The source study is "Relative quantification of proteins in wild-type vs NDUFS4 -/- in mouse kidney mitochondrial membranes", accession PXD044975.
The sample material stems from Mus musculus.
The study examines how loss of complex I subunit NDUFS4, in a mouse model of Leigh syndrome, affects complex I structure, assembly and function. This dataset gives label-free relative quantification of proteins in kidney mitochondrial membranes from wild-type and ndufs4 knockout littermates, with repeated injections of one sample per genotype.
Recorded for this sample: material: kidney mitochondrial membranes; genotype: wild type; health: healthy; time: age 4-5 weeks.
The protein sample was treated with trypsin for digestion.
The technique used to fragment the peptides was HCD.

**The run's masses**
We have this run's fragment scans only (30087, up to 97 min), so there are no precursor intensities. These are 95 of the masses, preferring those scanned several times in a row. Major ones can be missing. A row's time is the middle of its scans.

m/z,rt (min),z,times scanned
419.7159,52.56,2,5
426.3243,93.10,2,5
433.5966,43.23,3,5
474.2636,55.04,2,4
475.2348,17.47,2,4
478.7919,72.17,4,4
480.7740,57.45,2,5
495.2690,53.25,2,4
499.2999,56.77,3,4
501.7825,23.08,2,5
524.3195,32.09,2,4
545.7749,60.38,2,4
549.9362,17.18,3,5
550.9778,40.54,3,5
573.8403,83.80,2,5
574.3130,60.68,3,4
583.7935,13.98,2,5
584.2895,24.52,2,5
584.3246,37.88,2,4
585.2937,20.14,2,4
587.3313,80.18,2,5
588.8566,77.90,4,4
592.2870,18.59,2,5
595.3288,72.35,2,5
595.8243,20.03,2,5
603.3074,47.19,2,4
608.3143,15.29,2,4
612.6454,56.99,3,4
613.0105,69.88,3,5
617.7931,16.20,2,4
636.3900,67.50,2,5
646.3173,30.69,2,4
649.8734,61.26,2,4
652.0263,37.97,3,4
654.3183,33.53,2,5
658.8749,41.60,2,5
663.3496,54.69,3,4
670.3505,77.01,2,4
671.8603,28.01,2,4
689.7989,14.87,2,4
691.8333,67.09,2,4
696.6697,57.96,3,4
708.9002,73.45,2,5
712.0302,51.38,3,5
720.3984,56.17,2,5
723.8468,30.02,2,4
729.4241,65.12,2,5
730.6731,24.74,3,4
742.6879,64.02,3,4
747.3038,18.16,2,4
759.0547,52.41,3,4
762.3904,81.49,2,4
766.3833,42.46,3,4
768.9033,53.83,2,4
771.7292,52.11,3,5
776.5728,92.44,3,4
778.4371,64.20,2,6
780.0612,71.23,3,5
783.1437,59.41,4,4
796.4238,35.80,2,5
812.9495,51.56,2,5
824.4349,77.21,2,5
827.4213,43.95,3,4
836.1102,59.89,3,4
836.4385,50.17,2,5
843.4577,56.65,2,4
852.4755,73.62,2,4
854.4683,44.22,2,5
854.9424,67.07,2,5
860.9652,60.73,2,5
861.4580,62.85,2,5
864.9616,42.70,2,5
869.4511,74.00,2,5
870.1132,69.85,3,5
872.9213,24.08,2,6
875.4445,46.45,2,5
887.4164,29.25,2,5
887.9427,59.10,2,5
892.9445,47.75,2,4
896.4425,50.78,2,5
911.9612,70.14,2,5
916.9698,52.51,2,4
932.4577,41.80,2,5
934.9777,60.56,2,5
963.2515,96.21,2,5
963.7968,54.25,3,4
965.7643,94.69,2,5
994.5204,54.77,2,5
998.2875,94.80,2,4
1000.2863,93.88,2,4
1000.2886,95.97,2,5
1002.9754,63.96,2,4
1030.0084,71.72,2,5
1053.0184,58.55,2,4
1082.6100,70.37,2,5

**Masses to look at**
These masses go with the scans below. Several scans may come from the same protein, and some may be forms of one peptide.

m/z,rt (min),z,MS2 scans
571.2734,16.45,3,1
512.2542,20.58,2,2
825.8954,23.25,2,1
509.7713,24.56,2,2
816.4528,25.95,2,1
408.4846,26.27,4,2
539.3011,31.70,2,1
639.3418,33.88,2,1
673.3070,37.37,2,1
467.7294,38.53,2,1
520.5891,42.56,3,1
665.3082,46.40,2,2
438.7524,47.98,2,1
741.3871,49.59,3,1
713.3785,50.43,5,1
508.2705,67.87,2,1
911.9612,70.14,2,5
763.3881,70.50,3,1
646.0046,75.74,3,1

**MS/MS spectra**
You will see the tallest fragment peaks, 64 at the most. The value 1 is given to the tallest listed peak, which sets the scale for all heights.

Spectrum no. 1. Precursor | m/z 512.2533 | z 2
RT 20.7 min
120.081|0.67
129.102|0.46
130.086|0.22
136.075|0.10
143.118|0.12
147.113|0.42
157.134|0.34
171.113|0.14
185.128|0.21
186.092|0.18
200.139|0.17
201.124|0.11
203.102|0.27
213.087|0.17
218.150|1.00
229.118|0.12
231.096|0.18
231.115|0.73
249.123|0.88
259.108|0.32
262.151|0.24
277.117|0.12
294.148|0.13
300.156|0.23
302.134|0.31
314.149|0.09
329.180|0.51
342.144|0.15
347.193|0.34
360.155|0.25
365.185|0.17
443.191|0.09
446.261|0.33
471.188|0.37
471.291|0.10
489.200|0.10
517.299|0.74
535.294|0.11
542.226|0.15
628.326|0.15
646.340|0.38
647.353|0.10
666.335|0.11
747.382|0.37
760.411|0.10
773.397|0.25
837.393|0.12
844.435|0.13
Likeliest peptide: EFTEAVEAK (high)
Fragment ions:
Imm-F	120.08
y1-H2O	129.10
y1-NH3	130.09
int AV-CO	143.12
y1	147.11
int AV	171.11
y2-H2O	200.14
y2-NH3	201.12
int TE-CO	203.10
int TE-H2O	213.09
y2	218.15
int VE	229.12
int TE	231.10
a2	249.12
b2-H2O	259.11
b2	277.12
int EAV	300.16
int TEA	302.13
y3-H2O	329.18
y3	347.19
b3-H2O	360.16
y4	446.26
b4-H2O	489.20
y5	517.30
y6-H2O	628.33
y6	646.34
y7	747.38

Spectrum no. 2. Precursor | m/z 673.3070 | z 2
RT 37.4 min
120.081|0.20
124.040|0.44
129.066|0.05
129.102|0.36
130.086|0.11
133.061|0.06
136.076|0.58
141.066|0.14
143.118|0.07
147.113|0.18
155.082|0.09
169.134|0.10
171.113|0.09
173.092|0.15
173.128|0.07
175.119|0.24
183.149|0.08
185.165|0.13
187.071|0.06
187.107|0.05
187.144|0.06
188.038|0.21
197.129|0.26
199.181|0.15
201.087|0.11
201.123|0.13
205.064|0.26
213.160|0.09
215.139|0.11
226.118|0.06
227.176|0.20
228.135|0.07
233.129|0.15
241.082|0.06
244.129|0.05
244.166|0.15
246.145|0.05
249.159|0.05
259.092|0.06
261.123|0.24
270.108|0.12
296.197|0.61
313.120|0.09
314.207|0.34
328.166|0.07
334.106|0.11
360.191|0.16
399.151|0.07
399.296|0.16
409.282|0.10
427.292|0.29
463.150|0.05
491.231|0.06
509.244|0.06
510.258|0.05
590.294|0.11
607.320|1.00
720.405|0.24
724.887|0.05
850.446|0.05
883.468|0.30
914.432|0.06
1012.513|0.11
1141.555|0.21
Likeliest peptide: GM[+15.9949]EEYIPSTFR (high)
Fragment ions:
Imm-F	120.08
Imm-Y	136.08
b2-CH4SO	141.07
y1	175.12
b2	205.06
b3-CH4SO	270.11
b3	334.11
b4-CH4SO	399.15
b4	463.15
y5-NH3	590.29
y5	607.32
y6	720.41
y7	883.47
y8	1012.51
y9	1141.56

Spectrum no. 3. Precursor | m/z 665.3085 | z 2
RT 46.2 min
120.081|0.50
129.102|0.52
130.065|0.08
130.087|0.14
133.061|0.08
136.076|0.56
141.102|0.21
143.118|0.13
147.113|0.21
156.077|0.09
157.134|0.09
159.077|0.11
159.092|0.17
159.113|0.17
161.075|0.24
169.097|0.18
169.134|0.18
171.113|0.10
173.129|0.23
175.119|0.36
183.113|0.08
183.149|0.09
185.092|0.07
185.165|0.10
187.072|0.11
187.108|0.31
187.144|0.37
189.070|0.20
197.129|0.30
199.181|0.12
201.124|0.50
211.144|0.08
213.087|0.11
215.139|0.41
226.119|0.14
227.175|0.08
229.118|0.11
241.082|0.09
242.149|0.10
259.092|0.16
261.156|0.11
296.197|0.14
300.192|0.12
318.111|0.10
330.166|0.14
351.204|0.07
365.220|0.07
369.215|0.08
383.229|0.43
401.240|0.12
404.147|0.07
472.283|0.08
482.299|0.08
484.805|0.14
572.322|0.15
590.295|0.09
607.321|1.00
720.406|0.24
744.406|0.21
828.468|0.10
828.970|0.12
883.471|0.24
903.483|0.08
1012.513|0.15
Against scan 2, this peptide measures about 16.00 Da lighter. Recurring here: scan 2's y1, y5, y6, y7 and y8. Shifted by that mass: that scan's b2 to 189.07, b3 to 318.11.
Likeliest peptide: GMEEYIPSTFR (high)
Fragment ions:
Imm-F	120.08
Imm-Y	136.08
a2	161.08
y1	175.12
b2	189.07
b3	318.11
y5-NH3	590.30
y5	607.32
y6	720.41
y7	883.47
y8	1012.51

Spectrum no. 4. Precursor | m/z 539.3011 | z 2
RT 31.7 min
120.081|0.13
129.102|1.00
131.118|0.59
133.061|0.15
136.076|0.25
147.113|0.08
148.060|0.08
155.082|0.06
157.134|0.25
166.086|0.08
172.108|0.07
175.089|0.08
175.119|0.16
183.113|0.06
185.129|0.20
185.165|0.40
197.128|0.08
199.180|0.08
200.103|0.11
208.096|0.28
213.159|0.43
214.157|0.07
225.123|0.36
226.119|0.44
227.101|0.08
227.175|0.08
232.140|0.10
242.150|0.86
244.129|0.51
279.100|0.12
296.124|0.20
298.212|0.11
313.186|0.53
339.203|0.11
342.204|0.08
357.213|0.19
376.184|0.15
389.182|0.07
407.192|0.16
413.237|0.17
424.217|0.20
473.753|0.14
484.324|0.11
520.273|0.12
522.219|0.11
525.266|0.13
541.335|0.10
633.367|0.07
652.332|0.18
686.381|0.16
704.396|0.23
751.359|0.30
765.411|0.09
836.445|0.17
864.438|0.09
Likeliest peptide: IQALLDKYN (high)
Fragment ions:
y1	133.06
Imm-Y	136.08
a2	214.16
b2-NH3	225.12
b2	242.15
y2-NH3	279.10
y2	296.12
int ALL	298.21
b3	313.19
int LLD	342.20
int LDK	357.21
y3-NH3	407.19
int ALLD	413.24
y3	424.22
y8-H2O^2	473.75
int LDKY	520.27
y4-NH3	522.22
y5	652.33
y6	765.41
y7	836.45

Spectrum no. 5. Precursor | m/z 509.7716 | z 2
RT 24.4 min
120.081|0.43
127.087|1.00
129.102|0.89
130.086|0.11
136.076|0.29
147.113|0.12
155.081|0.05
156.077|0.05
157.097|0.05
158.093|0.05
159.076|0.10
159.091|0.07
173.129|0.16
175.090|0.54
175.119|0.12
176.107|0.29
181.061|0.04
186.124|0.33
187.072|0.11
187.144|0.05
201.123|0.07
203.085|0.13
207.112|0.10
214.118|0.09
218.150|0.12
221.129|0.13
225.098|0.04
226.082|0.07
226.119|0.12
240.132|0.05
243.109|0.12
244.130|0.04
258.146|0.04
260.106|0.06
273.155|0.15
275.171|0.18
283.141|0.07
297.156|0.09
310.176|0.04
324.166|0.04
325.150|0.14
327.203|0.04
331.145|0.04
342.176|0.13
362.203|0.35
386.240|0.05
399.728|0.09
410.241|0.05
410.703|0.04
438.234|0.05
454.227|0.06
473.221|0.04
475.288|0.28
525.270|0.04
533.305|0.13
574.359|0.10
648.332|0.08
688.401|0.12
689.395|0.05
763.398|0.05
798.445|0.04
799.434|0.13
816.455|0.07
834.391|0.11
Likeliest peptide: AMQNVLSGKA (high)
Fragment ions:
a2	175.09
y2-NH3	201.12
b2	203.09
y2	218.15
y3-NH3	258.15
int SGK	273.16
y3	275.17
int NVL	327.20
b3	331.15
int QNV	342.18
y4	362.20
int LSGK	386.24
y8-H2O^2	399.73
int MQNV	473.22
y5	475.29
y6	574.36
y7	688.40
y8-H2O	798.45
y8-NH3	799.43
y8	816.46

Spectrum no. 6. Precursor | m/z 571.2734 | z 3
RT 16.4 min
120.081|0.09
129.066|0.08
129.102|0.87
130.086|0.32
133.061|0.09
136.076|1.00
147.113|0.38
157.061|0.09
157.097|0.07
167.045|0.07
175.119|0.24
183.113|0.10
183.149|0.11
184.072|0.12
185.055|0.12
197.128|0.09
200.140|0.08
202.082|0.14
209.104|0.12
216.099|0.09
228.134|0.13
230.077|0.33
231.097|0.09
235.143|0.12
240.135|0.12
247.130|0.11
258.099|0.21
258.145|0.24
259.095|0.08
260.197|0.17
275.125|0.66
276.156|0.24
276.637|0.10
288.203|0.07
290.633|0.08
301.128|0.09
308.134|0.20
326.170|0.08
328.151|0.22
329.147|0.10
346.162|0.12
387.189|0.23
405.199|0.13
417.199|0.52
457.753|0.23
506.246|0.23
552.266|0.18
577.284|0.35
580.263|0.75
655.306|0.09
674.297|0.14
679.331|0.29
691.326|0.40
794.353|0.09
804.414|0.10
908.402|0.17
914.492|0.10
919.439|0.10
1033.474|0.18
Likeliest peptide: HHAAYVNN[+0.9840]LNATEEK (medium); HHAAYVN[+0.9840]NLNATEEK (very low)
Positional isomers that this scan does not fully resolve.
Fragment ions under the best match:
y1-H2O	129.10
y1-NH3	130.09
Imm-Y	136.08
y1	147.11
int LN-CO	200.14
int NN[+0.9840]-CO	202.08
b4^2	209.10
int LN	228.13
int NN[+0.9840]	230.08
int TE	231.10
a2	247.13
y2-H2O	258.15
int EE	259.10
b2	275.13
y2	276.16
b5^2	290.63
b3-H2O	328.15
int VNN[+0.9840]	329.15
b3	346.16
y3-H2O	387.19
y3	405.20
b4	417.20
y4	506.25
a5	552.27
y5	577.28
b5	580.26
y6-NH3	674.30
b6	679.33
y6	691.33
y7	804.41
b8	908.40
y8	919.44
y9	1033.47

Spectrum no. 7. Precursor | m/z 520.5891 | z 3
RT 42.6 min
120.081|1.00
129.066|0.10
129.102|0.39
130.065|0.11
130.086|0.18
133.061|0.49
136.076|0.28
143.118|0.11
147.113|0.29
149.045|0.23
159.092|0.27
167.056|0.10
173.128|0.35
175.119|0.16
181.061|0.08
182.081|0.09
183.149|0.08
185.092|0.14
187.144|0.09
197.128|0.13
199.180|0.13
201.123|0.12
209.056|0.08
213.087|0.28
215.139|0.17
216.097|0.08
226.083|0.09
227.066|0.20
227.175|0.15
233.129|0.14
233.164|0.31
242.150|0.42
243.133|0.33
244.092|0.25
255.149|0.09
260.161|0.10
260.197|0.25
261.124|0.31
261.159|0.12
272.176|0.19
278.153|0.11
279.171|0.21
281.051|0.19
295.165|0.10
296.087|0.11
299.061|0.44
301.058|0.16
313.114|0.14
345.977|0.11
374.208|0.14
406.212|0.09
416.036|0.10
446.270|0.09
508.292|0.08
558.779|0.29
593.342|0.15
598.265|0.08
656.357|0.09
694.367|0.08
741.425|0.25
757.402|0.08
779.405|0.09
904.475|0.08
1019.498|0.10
Likeliest peptide: DQSLPDFTHIQMK (high)
Fragment ions:
Imm-F	120.08
y1-H2O	129.10
y1-NH3	130.09
y1	147.11
a2	216.10
b2-H2O	226.08
b2-NH3	227.07
b2	244.09
y2-NH3	261.12
y2	278.15
b3-H2O	313.11
y3	406.21
y9^2	558.78
int PDFTH	598.27
y5	656.36
y6	757.40
y7	904.48
y8	1019.50

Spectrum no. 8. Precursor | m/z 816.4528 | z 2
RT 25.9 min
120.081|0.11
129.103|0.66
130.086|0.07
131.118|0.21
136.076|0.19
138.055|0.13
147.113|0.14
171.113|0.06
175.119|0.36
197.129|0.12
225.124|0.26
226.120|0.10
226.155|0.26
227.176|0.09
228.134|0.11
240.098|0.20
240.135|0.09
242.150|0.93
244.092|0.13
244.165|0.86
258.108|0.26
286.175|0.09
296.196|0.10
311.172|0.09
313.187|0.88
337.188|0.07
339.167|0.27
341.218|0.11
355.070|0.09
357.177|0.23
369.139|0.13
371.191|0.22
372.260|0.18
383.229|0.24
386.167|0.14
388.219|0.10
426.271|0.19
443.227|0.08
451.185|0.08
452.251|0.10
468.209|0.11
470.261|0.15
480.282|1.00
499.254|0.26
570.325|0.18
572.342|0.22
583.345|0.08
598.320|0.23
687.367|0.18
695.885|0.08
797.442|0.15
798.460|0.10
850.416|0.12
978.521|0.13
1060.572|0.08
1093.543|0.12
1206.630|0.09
Relative to scan 4, this peptide measures about 554.30 Da heavier. Shared peaks include that scan's b2 and b3. Shifted by that mass: scan 4's y1 to 687.37 (y6 here), y3 to 978.52 (y8 here), y5 to 1206.63 (y10 here).
Likeliest peptide: IQALLDKYN[+0.9840]AEKPK (high)
Fragment ions:
y1-H2O	129.10
y1-NH3	130.09
Imm-Y	136.08
y1	147.11
b2-NH3	225.12
y2-H2O	226.16
int LL	227.18
b2	242.15
y2	244.17
b3	313.19
y3	372.26
b7-NH3^2	383.23
b4	426.27
y5	572.34
y6	687.37
y12^2	695.89
y8	978.52
b9	1060.57
y9	1093.54
y10	1206.63

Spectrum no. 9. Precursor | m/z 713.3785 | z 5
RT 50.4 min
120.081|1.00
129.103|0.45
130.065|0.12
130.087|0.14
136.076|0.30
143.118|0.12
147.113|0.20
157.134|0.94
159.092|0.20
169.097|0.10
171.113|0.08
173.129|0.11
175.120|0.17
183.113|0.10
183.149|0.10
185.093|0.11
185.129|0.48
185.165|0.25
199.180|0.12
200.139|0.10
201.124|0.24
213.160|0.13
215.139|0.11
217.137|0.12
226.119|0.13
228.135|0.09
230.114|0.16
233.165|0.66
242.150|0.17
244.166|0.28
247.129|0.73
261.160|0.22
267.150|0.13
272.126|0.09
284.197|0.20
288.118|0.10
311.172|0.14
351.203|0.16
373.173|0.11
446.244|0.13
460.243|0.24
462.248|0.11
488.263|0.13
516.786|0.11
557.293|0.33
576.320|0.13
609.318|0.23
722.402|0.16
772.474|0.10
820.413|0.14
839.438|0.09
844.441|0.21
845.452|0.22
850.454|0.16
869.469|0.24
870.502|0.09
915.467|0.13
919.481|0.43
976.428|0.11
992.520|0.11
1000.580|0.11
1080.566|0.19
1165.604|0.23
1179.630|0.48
Likeliest peptide: GDVTTQVALQPALKFNGGGHINHTIFWTNLSPK via the M+1 peak (low)
Fragment ions:
Imm-F	120.08
y1-H2O	129.10
y1-NH3	130.09
y1	147.11
Imm-W	159.09
y2	244.17
b3	272.13
int VAL	284.20
b4	373.17
y7	845.45
y23^3	850.45
b19-NH3^2	919.48
y8	992.52

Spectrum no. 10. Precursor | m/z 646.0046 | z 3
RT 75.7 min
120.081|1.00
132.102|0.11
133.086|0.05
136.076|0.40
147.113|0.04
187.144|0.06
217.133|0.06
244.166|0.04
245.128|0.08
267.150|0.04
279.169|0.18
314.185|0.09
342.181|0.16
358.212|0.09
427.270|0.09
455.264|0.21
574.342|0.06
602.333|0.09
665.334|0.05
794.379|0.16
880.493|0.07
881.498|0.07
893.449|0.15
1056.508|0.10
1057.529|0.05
Likeliest peptide: AHQNTLEVYPPFLFFL (fairly high)
Fragment ions:
Imm-F	120.08
y1	132.10
Imm-Y	136.08
int PF-CO	217.13
int PF	245.13
y2	279.17
int PPF	342.18
int PFL	358.21
int PPFL	455.26
int PPFLF	602.33
b6	665.33
b7	794.38
y7	880.49
y7 isotope	881.50
b8	893.45
b9	1056.51

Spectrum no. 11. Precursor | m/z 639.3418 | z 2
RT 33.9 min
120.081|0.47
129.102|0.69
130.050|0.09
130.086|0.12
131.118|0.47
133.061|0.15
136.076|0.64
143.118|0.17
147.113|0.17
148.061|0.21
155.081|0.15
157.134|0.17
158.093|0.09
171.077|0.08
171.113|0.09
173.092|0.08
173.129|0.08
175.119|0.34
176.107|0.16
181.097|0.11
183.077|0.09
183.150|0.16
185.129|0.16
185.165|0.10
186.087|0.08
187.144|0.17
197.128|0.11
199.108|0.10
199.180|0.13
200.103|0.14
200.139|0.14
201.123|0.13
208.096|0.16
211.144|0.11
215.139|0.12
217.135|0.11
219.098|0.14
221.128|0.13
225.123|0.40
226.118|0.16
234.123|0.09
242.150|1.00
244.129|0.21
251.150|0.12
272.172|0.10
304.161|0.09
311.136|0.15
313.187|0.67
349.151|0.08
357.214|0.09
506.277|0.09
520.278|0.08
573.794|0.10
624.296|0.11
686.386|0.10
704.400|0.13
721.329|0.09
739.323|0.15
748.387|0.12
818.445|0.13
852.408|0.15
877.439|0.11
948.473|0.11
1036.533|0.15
Relative to scan 4, the neutral mass is about 200.08 Da heavier. Recurring here: scan 4's b2 and b3. Shifted by that mass: scan 4's y3 to 624.30 (y5 here), y5 to 852.41 (y7 here), y7 to 1036.53 (y9 here).
Likeliest peptide: IQALLDKYNAE (high)
Fragment ions:
y1-H2O	130.05
Imm-Y	136.08
y1	148.06
y2	219.10
b2-NH3	225.12
b2	242.15
b3	313.19
int YNA	349.15
int LDK	357.21
int LDKY	520.28
y10-H2O^2	573.79
y5	624.30
y6	739.32
y7	852.41
y8-NH3	948.47
y9	1036.53

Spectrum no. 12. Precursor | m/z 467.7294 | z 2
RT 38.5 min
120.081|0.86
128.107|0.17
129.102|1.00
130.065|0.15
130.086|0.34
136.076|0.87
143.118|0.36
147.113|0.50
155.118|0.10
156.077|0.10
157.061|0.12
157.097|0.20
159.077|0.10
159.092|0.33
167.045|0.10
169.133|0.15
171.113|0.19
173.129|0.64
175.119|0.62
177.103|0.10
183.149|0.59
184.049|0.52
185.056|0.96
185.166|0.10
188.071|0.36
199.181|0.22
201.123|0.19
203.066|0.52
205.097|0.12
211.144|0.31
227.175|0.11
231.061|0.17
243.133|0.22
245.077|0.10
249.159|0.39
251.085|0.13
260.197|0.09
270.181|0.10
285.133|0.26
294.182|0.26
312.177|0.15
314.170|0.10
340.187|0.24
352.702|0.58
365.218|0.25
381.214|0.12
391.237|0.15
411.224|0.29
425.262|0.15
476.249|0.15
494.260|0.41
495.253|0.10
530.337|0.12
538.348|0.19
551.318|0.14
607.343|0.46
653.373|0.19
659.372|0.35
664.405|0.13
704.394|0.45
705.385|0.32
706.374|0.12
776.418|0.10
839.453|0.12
Likeliest peptide: DDPLEAFK (high)
Fragment ions:
Imm-F	120.08
y1-H2O	129.10
y1-NH3	130.09
y1	147.11
a2	203.07
b2	231.06
y2	294.18
int LEA	314.17
int PLE	340.19
y6^2	352.70
y3	365.22
int PLEA	411.22
y4-H2O	476.25
y4	494.26
y5	607.34
y6	704.39

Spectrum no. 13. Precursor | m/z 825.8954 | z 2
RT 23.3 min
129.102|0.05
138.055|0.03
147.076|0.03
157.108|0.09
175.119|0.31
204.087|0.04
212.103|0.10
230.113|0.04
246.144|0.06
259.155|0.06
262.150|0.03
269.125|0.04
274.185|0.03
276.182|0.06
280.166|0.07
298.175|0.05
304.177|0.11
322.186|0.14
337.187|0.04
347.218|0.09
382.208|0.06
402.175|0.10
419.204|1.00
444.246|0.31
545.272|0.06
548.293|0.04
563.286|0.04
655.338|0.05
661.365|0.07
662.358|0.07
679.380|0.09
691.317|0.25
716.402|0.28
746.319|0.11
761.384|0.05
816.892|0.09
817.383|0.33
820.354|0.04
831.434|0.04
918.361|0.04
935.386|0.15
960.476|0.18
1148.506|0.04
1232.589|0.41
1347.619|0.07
Likeliest peptide: RFN[+0.9840]SANEDNVTQVR (high)
Fragment ions:
y1-H2O	157.11
y1	175.12
int TQ-H2O	212.10
int TQ	230.11
y2	274.19
a2	276.18
b2	304.18
b3-NH3	402.18
b3	419.20
b6	691.32
y6	716.40
precursor-H2O^2	816.89
precursor-NH3^2	817.38
b7	820.35
y7	831.43
b8-NH3	918.36
b8	935.39
y8	960.48
b10	1148.51
y11	1232.59
y12	1347.62

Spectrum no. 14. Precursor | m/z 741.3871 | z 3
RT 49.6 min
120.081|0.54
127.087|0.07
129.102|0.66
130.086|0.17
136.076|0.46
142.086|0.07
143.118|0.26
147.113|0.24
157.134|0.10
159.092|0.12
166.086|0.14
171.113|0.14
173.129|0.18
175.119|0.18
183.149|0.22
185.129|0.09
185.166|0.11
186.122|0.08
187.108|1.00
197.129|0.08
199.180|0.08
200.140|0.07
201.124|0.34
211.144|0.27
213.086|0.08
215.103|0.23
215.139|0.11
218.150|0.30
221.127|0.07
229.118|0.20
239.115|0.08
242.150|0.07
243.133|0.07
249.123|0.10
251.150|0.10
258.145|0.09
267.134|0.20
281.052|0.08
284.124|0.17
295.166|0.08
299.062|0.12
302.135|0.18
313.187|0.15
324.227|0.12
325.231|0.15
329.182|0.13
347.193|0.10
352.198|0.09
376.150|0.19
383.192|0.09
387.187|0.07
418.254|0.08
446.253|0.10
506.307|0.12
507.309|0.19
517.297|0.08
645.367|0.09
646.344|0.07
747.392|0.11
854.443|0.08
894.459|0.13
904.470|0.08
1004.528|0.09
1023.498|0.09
Against scan 1, this peptide measures about 1198.65 Da heavier. Recurring here: that scan's y1, y2, y3, y5, y6 and y7.
Likeliest peptide: DVSLTHLTFGKEFTEAVEAK (fairly high)
Fragment ions:
Imm-F	120.08
y1-H2O	129.10
y1-NH3	130.09
int AV-CO	143.12
y1	147.11
int AV	171.11
int GK	186.12
a2	187.11
int LT-H2O	197.13
y2-H2O	200.14
y2-NH3	201.12
b2	215.10
int LT	215.14
y2	218.15
int TF-CO	221.13
int VE	229.12
int TH	239.12
int TF	249.12
int HL	251.15
int KE	258.15
b3-H2O	284.12
b3	302.14
y3-H2O	329.18
y3	347.19
int LTH	352.20
y5	517.30
y6	646.34
y7	747.39
y8	894.46
y16^2	904.47
y18^2	1004.53
y9	1023.50

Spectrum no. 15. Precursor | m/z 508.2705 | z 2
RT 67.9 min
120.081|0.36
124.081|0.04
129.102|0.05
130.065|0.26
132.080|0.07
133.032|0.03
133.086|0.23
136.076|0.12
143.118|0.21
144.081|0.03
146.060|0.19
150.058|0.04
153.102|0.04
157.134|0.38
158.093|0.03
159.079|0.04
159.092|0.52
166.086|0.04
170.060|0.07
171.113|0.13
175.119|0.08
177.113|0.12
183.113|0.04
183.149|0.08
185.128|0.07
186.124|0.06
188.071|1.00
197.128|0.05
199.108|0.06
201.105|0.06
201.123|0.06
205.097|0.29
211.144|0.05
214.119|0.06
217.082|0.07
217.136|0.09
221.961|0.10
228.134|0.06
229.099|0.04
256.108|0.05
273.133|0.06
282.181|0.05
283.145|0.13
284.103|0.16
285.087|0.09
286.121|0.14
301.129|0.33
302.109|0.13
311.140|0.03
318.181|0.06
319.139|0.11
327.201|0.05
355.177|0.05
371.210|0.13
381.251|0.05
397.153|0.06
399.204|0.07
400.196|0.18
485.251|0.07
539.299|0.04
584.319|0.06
Likeliest peptide: AIWNVINW (fairly high)
Fragment ions:
a2	157.13
Imm-W	159.09
b2	185.13
y1	205.10
y2-H2O	301.13
y2	319.14
int NVI	327.20
b3	371.21
int WNV	400.20
b4	485.25
b5	584.32

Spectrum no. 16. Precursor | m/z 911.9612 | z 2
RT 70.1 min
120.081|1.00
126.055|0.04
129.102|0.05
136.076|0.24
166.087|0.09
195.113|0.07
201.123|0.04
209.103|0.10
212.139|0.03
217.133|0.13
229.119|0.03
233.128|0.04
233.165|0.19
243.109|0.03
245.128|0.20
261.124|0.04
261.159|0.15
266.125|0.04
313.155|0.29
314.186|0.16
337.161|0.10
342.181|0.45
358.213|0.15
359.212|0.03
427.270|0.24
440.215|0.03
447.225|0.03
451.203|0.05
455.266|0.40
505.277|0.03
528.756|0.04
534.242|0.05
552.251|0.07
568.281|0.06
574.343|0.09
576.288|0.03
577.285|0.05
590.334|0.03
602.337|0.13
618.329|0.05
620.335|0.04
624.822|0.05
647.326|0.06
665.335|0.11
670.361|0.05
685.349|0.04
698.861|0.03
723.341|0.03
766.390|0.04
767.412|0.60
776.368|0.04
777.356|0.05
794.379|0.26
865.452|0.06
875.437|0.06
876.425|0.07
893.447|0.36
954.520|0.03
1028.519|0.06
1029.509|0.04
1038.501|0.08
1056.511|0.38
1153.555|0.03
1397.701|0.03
Against scan 10, the neutral mass is about 113.08 Da lighter. Recurring here: scan 10's b6, b7, b8 and b9. Shifted by that mass: that scan's y2 to 166.09 (y1 here), y7 to 767.41 (y6 here).
Likeliest peptide: AHQNTLEVYPPFLFF (high)
Fragment ions:
Imm-F	120.08
Imm-Y	136.08
y1	166.09
int PP	195.11
int EV-CO	201.12
b2	209.10
int PF-CO	217.13
int EV	229.12
int YP-CO	233.13
int FL-CO	233.17
int QN	243.11
int PF	245.13
int YP	261.12
int FL	261.16
int HQ	266.13
y2	313.16
b3	337.16
int PPF	342.18
int PFL	358.21
b8^2	447.23
b4	451.20
int PPFL	455.27
int PFLF	505.28
b9^2	528.76
b5-H2O	534.24
b5	552.25
b10-H2O^2	568.28
b10^2	577.29
int PPFLF	602.34
b6-H2O	647.33
b6	665.34
y5	670.36
y6	767.41
b7-H2O	776.37
b7-NH3	777.36
b7	794.38
a8	865.45
b8-H2O	875.44
b8-NH3	876.43
b8	893.45
a9	1028.52
b9-H2O	1038.50
b9	1056.51
b10	1153.56

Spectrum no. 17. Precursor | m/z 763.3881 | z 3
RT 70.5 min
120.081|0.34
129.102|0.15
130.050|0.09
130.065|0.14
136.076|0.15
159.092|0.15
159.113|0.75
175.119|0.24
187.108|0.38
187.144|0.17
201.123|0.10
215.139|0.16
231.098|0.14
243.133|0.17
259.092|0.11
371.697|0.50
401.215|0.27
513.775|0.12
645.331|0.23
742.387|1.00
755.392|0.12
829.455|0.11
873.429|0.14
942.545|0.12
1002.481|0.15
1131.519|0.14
Likeliest peptide: SVASTDVLATVLEEMPPFPER (fairly high)
Fragment ions:
Imm-F	120.08
a2	159.11
y1	175.12
b2	187.11
int TV	201.12
int LE-CO	215.14
int EE-CO	231.10
int LE	243.13
int EE	259.09
y6^2	371.70
y3	401.22
y5	645.33
y6	742.39
b8-H2O	755.39
y7	873.43
y9	1131.52

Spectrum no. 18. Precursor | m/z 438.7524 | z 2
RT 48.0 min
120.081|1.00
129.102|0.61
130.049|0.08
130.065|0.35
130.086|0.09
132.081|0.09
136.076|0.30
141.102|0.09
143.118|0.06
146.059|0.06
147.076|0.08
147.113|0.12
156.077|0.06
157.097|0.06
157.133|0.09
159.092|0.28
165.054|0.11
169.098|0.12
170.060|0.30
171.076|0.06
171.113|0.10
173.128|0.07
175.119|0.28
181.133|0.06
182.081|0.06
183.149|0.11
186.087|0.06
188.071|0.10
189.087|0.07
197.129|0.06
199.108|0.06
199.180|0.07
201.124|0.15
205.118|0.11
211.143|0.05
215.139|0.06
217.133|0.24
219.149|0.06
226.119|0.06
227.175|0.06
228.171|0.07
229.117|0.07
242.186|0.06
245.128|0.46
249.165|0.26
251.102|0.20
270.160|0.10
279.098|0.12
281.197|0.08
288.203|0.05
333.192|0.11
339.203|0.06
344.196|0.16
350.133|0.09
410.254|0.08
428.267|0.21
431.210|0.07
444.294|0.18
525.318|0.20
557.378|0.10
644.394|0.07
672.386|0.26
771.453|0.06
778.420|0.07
Likeliest peptide: KLWPFVS (low)
Fragment ions:
Imm-F	120.08
Imm-W	159.09
y2	205.12
b2	242.19
int PFV	344.20
b3-H2O	410.25
b3	428.27
int WPF	431.21
b4	525.32
a5	644.39
b5	672.39
b6	771.45

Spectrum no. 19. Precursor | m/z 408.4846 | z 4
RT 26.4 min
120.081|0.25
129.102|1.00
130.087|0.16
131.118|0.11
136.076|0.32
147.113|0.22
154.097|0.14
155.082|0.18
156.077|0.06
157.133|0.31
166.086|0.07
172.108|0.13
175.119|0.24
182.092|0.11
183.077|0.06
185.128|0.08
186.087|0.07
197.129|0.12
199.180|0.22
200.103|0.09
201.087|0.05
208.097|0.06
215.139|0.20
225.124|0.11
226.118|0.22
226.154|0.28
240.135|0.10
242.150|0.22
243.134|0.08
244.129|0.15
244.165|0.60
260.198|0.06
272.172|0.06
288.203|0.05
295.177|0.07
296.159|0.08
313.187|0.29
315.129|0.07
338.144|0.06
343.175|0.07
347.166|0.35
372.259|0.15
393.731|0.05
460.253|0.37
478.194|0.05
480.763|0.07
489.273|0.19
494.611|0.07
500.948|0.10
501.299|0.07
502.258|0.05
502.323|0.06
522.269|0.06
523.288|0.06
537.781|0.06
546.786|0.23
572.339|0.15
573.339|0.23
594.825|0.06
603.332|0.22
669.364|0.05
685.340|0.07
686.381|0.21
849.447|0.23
Relative to scan 8, this peptide measures about 0.98 Da lighter. The peaks in common include scan 8's b2, b3, y1, y2, y3 and y5. Shifted by that mass: scan 8's y6 to 686.38.
Likeliest peptide: IQALLDKYNAEKPK (high)
Fragment ions:
y1-H2O	129.10
y1-NH3	130.09
Imm-Y	136.08
y1	147.11
b2-NH3	225.12
y2-H2O	226.15
b2	242.15
y2	244.17
b3-H2O	295.18
b3-NH3	296.16
b3	313.19
int NAE	315.13
y3	372.26
int YNAE	478.19
y8-NH3^2	480.76
y8^2	489.27
y4	501.30
y9-H2O^2	537.78
y9^2	546.79
y5	572.34
y10^2	603.33
y6	686.38
y7	849.45

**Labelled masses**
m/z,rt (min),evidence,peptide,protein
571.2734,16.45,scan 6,HHAAYVNN[+0.9840]LNATEEK (site uncertain),Sod2
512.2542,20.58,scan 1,EFTEAVEAK,Phb1
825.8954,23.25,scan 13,RFN[+0.9840]SANEDNVTQVR,Cat
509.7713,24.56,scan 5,AMQNVLSGKA,Ndufa2
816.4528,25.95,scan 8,IQALLDKYN[+0.9840]AEKPK,Cat
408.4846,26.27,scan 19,IQALLDKYNAEKPK,Cat
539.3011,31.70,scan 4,IQALLDKYN,Cat
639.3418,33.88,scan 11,IQALLDKYNAE,Cat
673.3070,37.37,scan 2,GM[+15.9949]EEYIPSTFR,Nat8f1
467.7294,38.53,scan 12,DDPLEAFK,Timm50
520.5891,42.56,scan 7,DQSLPDFTHIQMK,Bsnd
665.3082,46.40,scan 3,GMEEYIPSTFR,Nat8f1
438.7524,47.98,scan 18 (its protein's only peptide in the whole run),KLWPFVS (uncertain),"Stxbp2, if the peptide is right (rests on one peptide)"
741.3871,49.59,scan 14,DVSLTHLTFGKEFTEAVEAK,Phb1
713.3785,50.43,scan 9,GDVTTQVALQPALKFNGGGHINHTIFWTNLSPK via the M+1 peak (uncertain),"Sod2, if the peptide is right"
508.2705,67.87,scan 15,AIWNVINW,Sod2
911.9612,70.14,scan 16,AHQNTLEVYPPFLFF,Mgst3
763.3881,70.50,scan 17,SVASTDVLATVLEEMPPFPER,Ap2a1
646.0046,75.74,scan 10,AHQNTLEVYPPFLFFL,Mgst3

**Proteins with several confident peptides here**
- Scans 1 and 14: 2 peptides of Prohibitin 1 (Phb1, P67778). These scans cover residues 167-186 of its 272 residues.
- Scans 4, 8, 11, 13 and 19: 4 peptides of Catalase (Cat, P24270). These scans cover residues 431-444 and 493-506 of its 527 residues.
- Scans 6 and 15: 2 peptides of Superoxide dismutase [Mn], mitochondrial (Sod2, P09671). These scans cover residues 54-68 and 203-210 of its 222 residues. Scan 9 may belong here too.
- Scans 10 and 16: 2 peptides of Glutathione S-transferase 3, mitochondrial (Mgst3, Q9CPU4). These scans cover residues 60-75 of its 153 residues.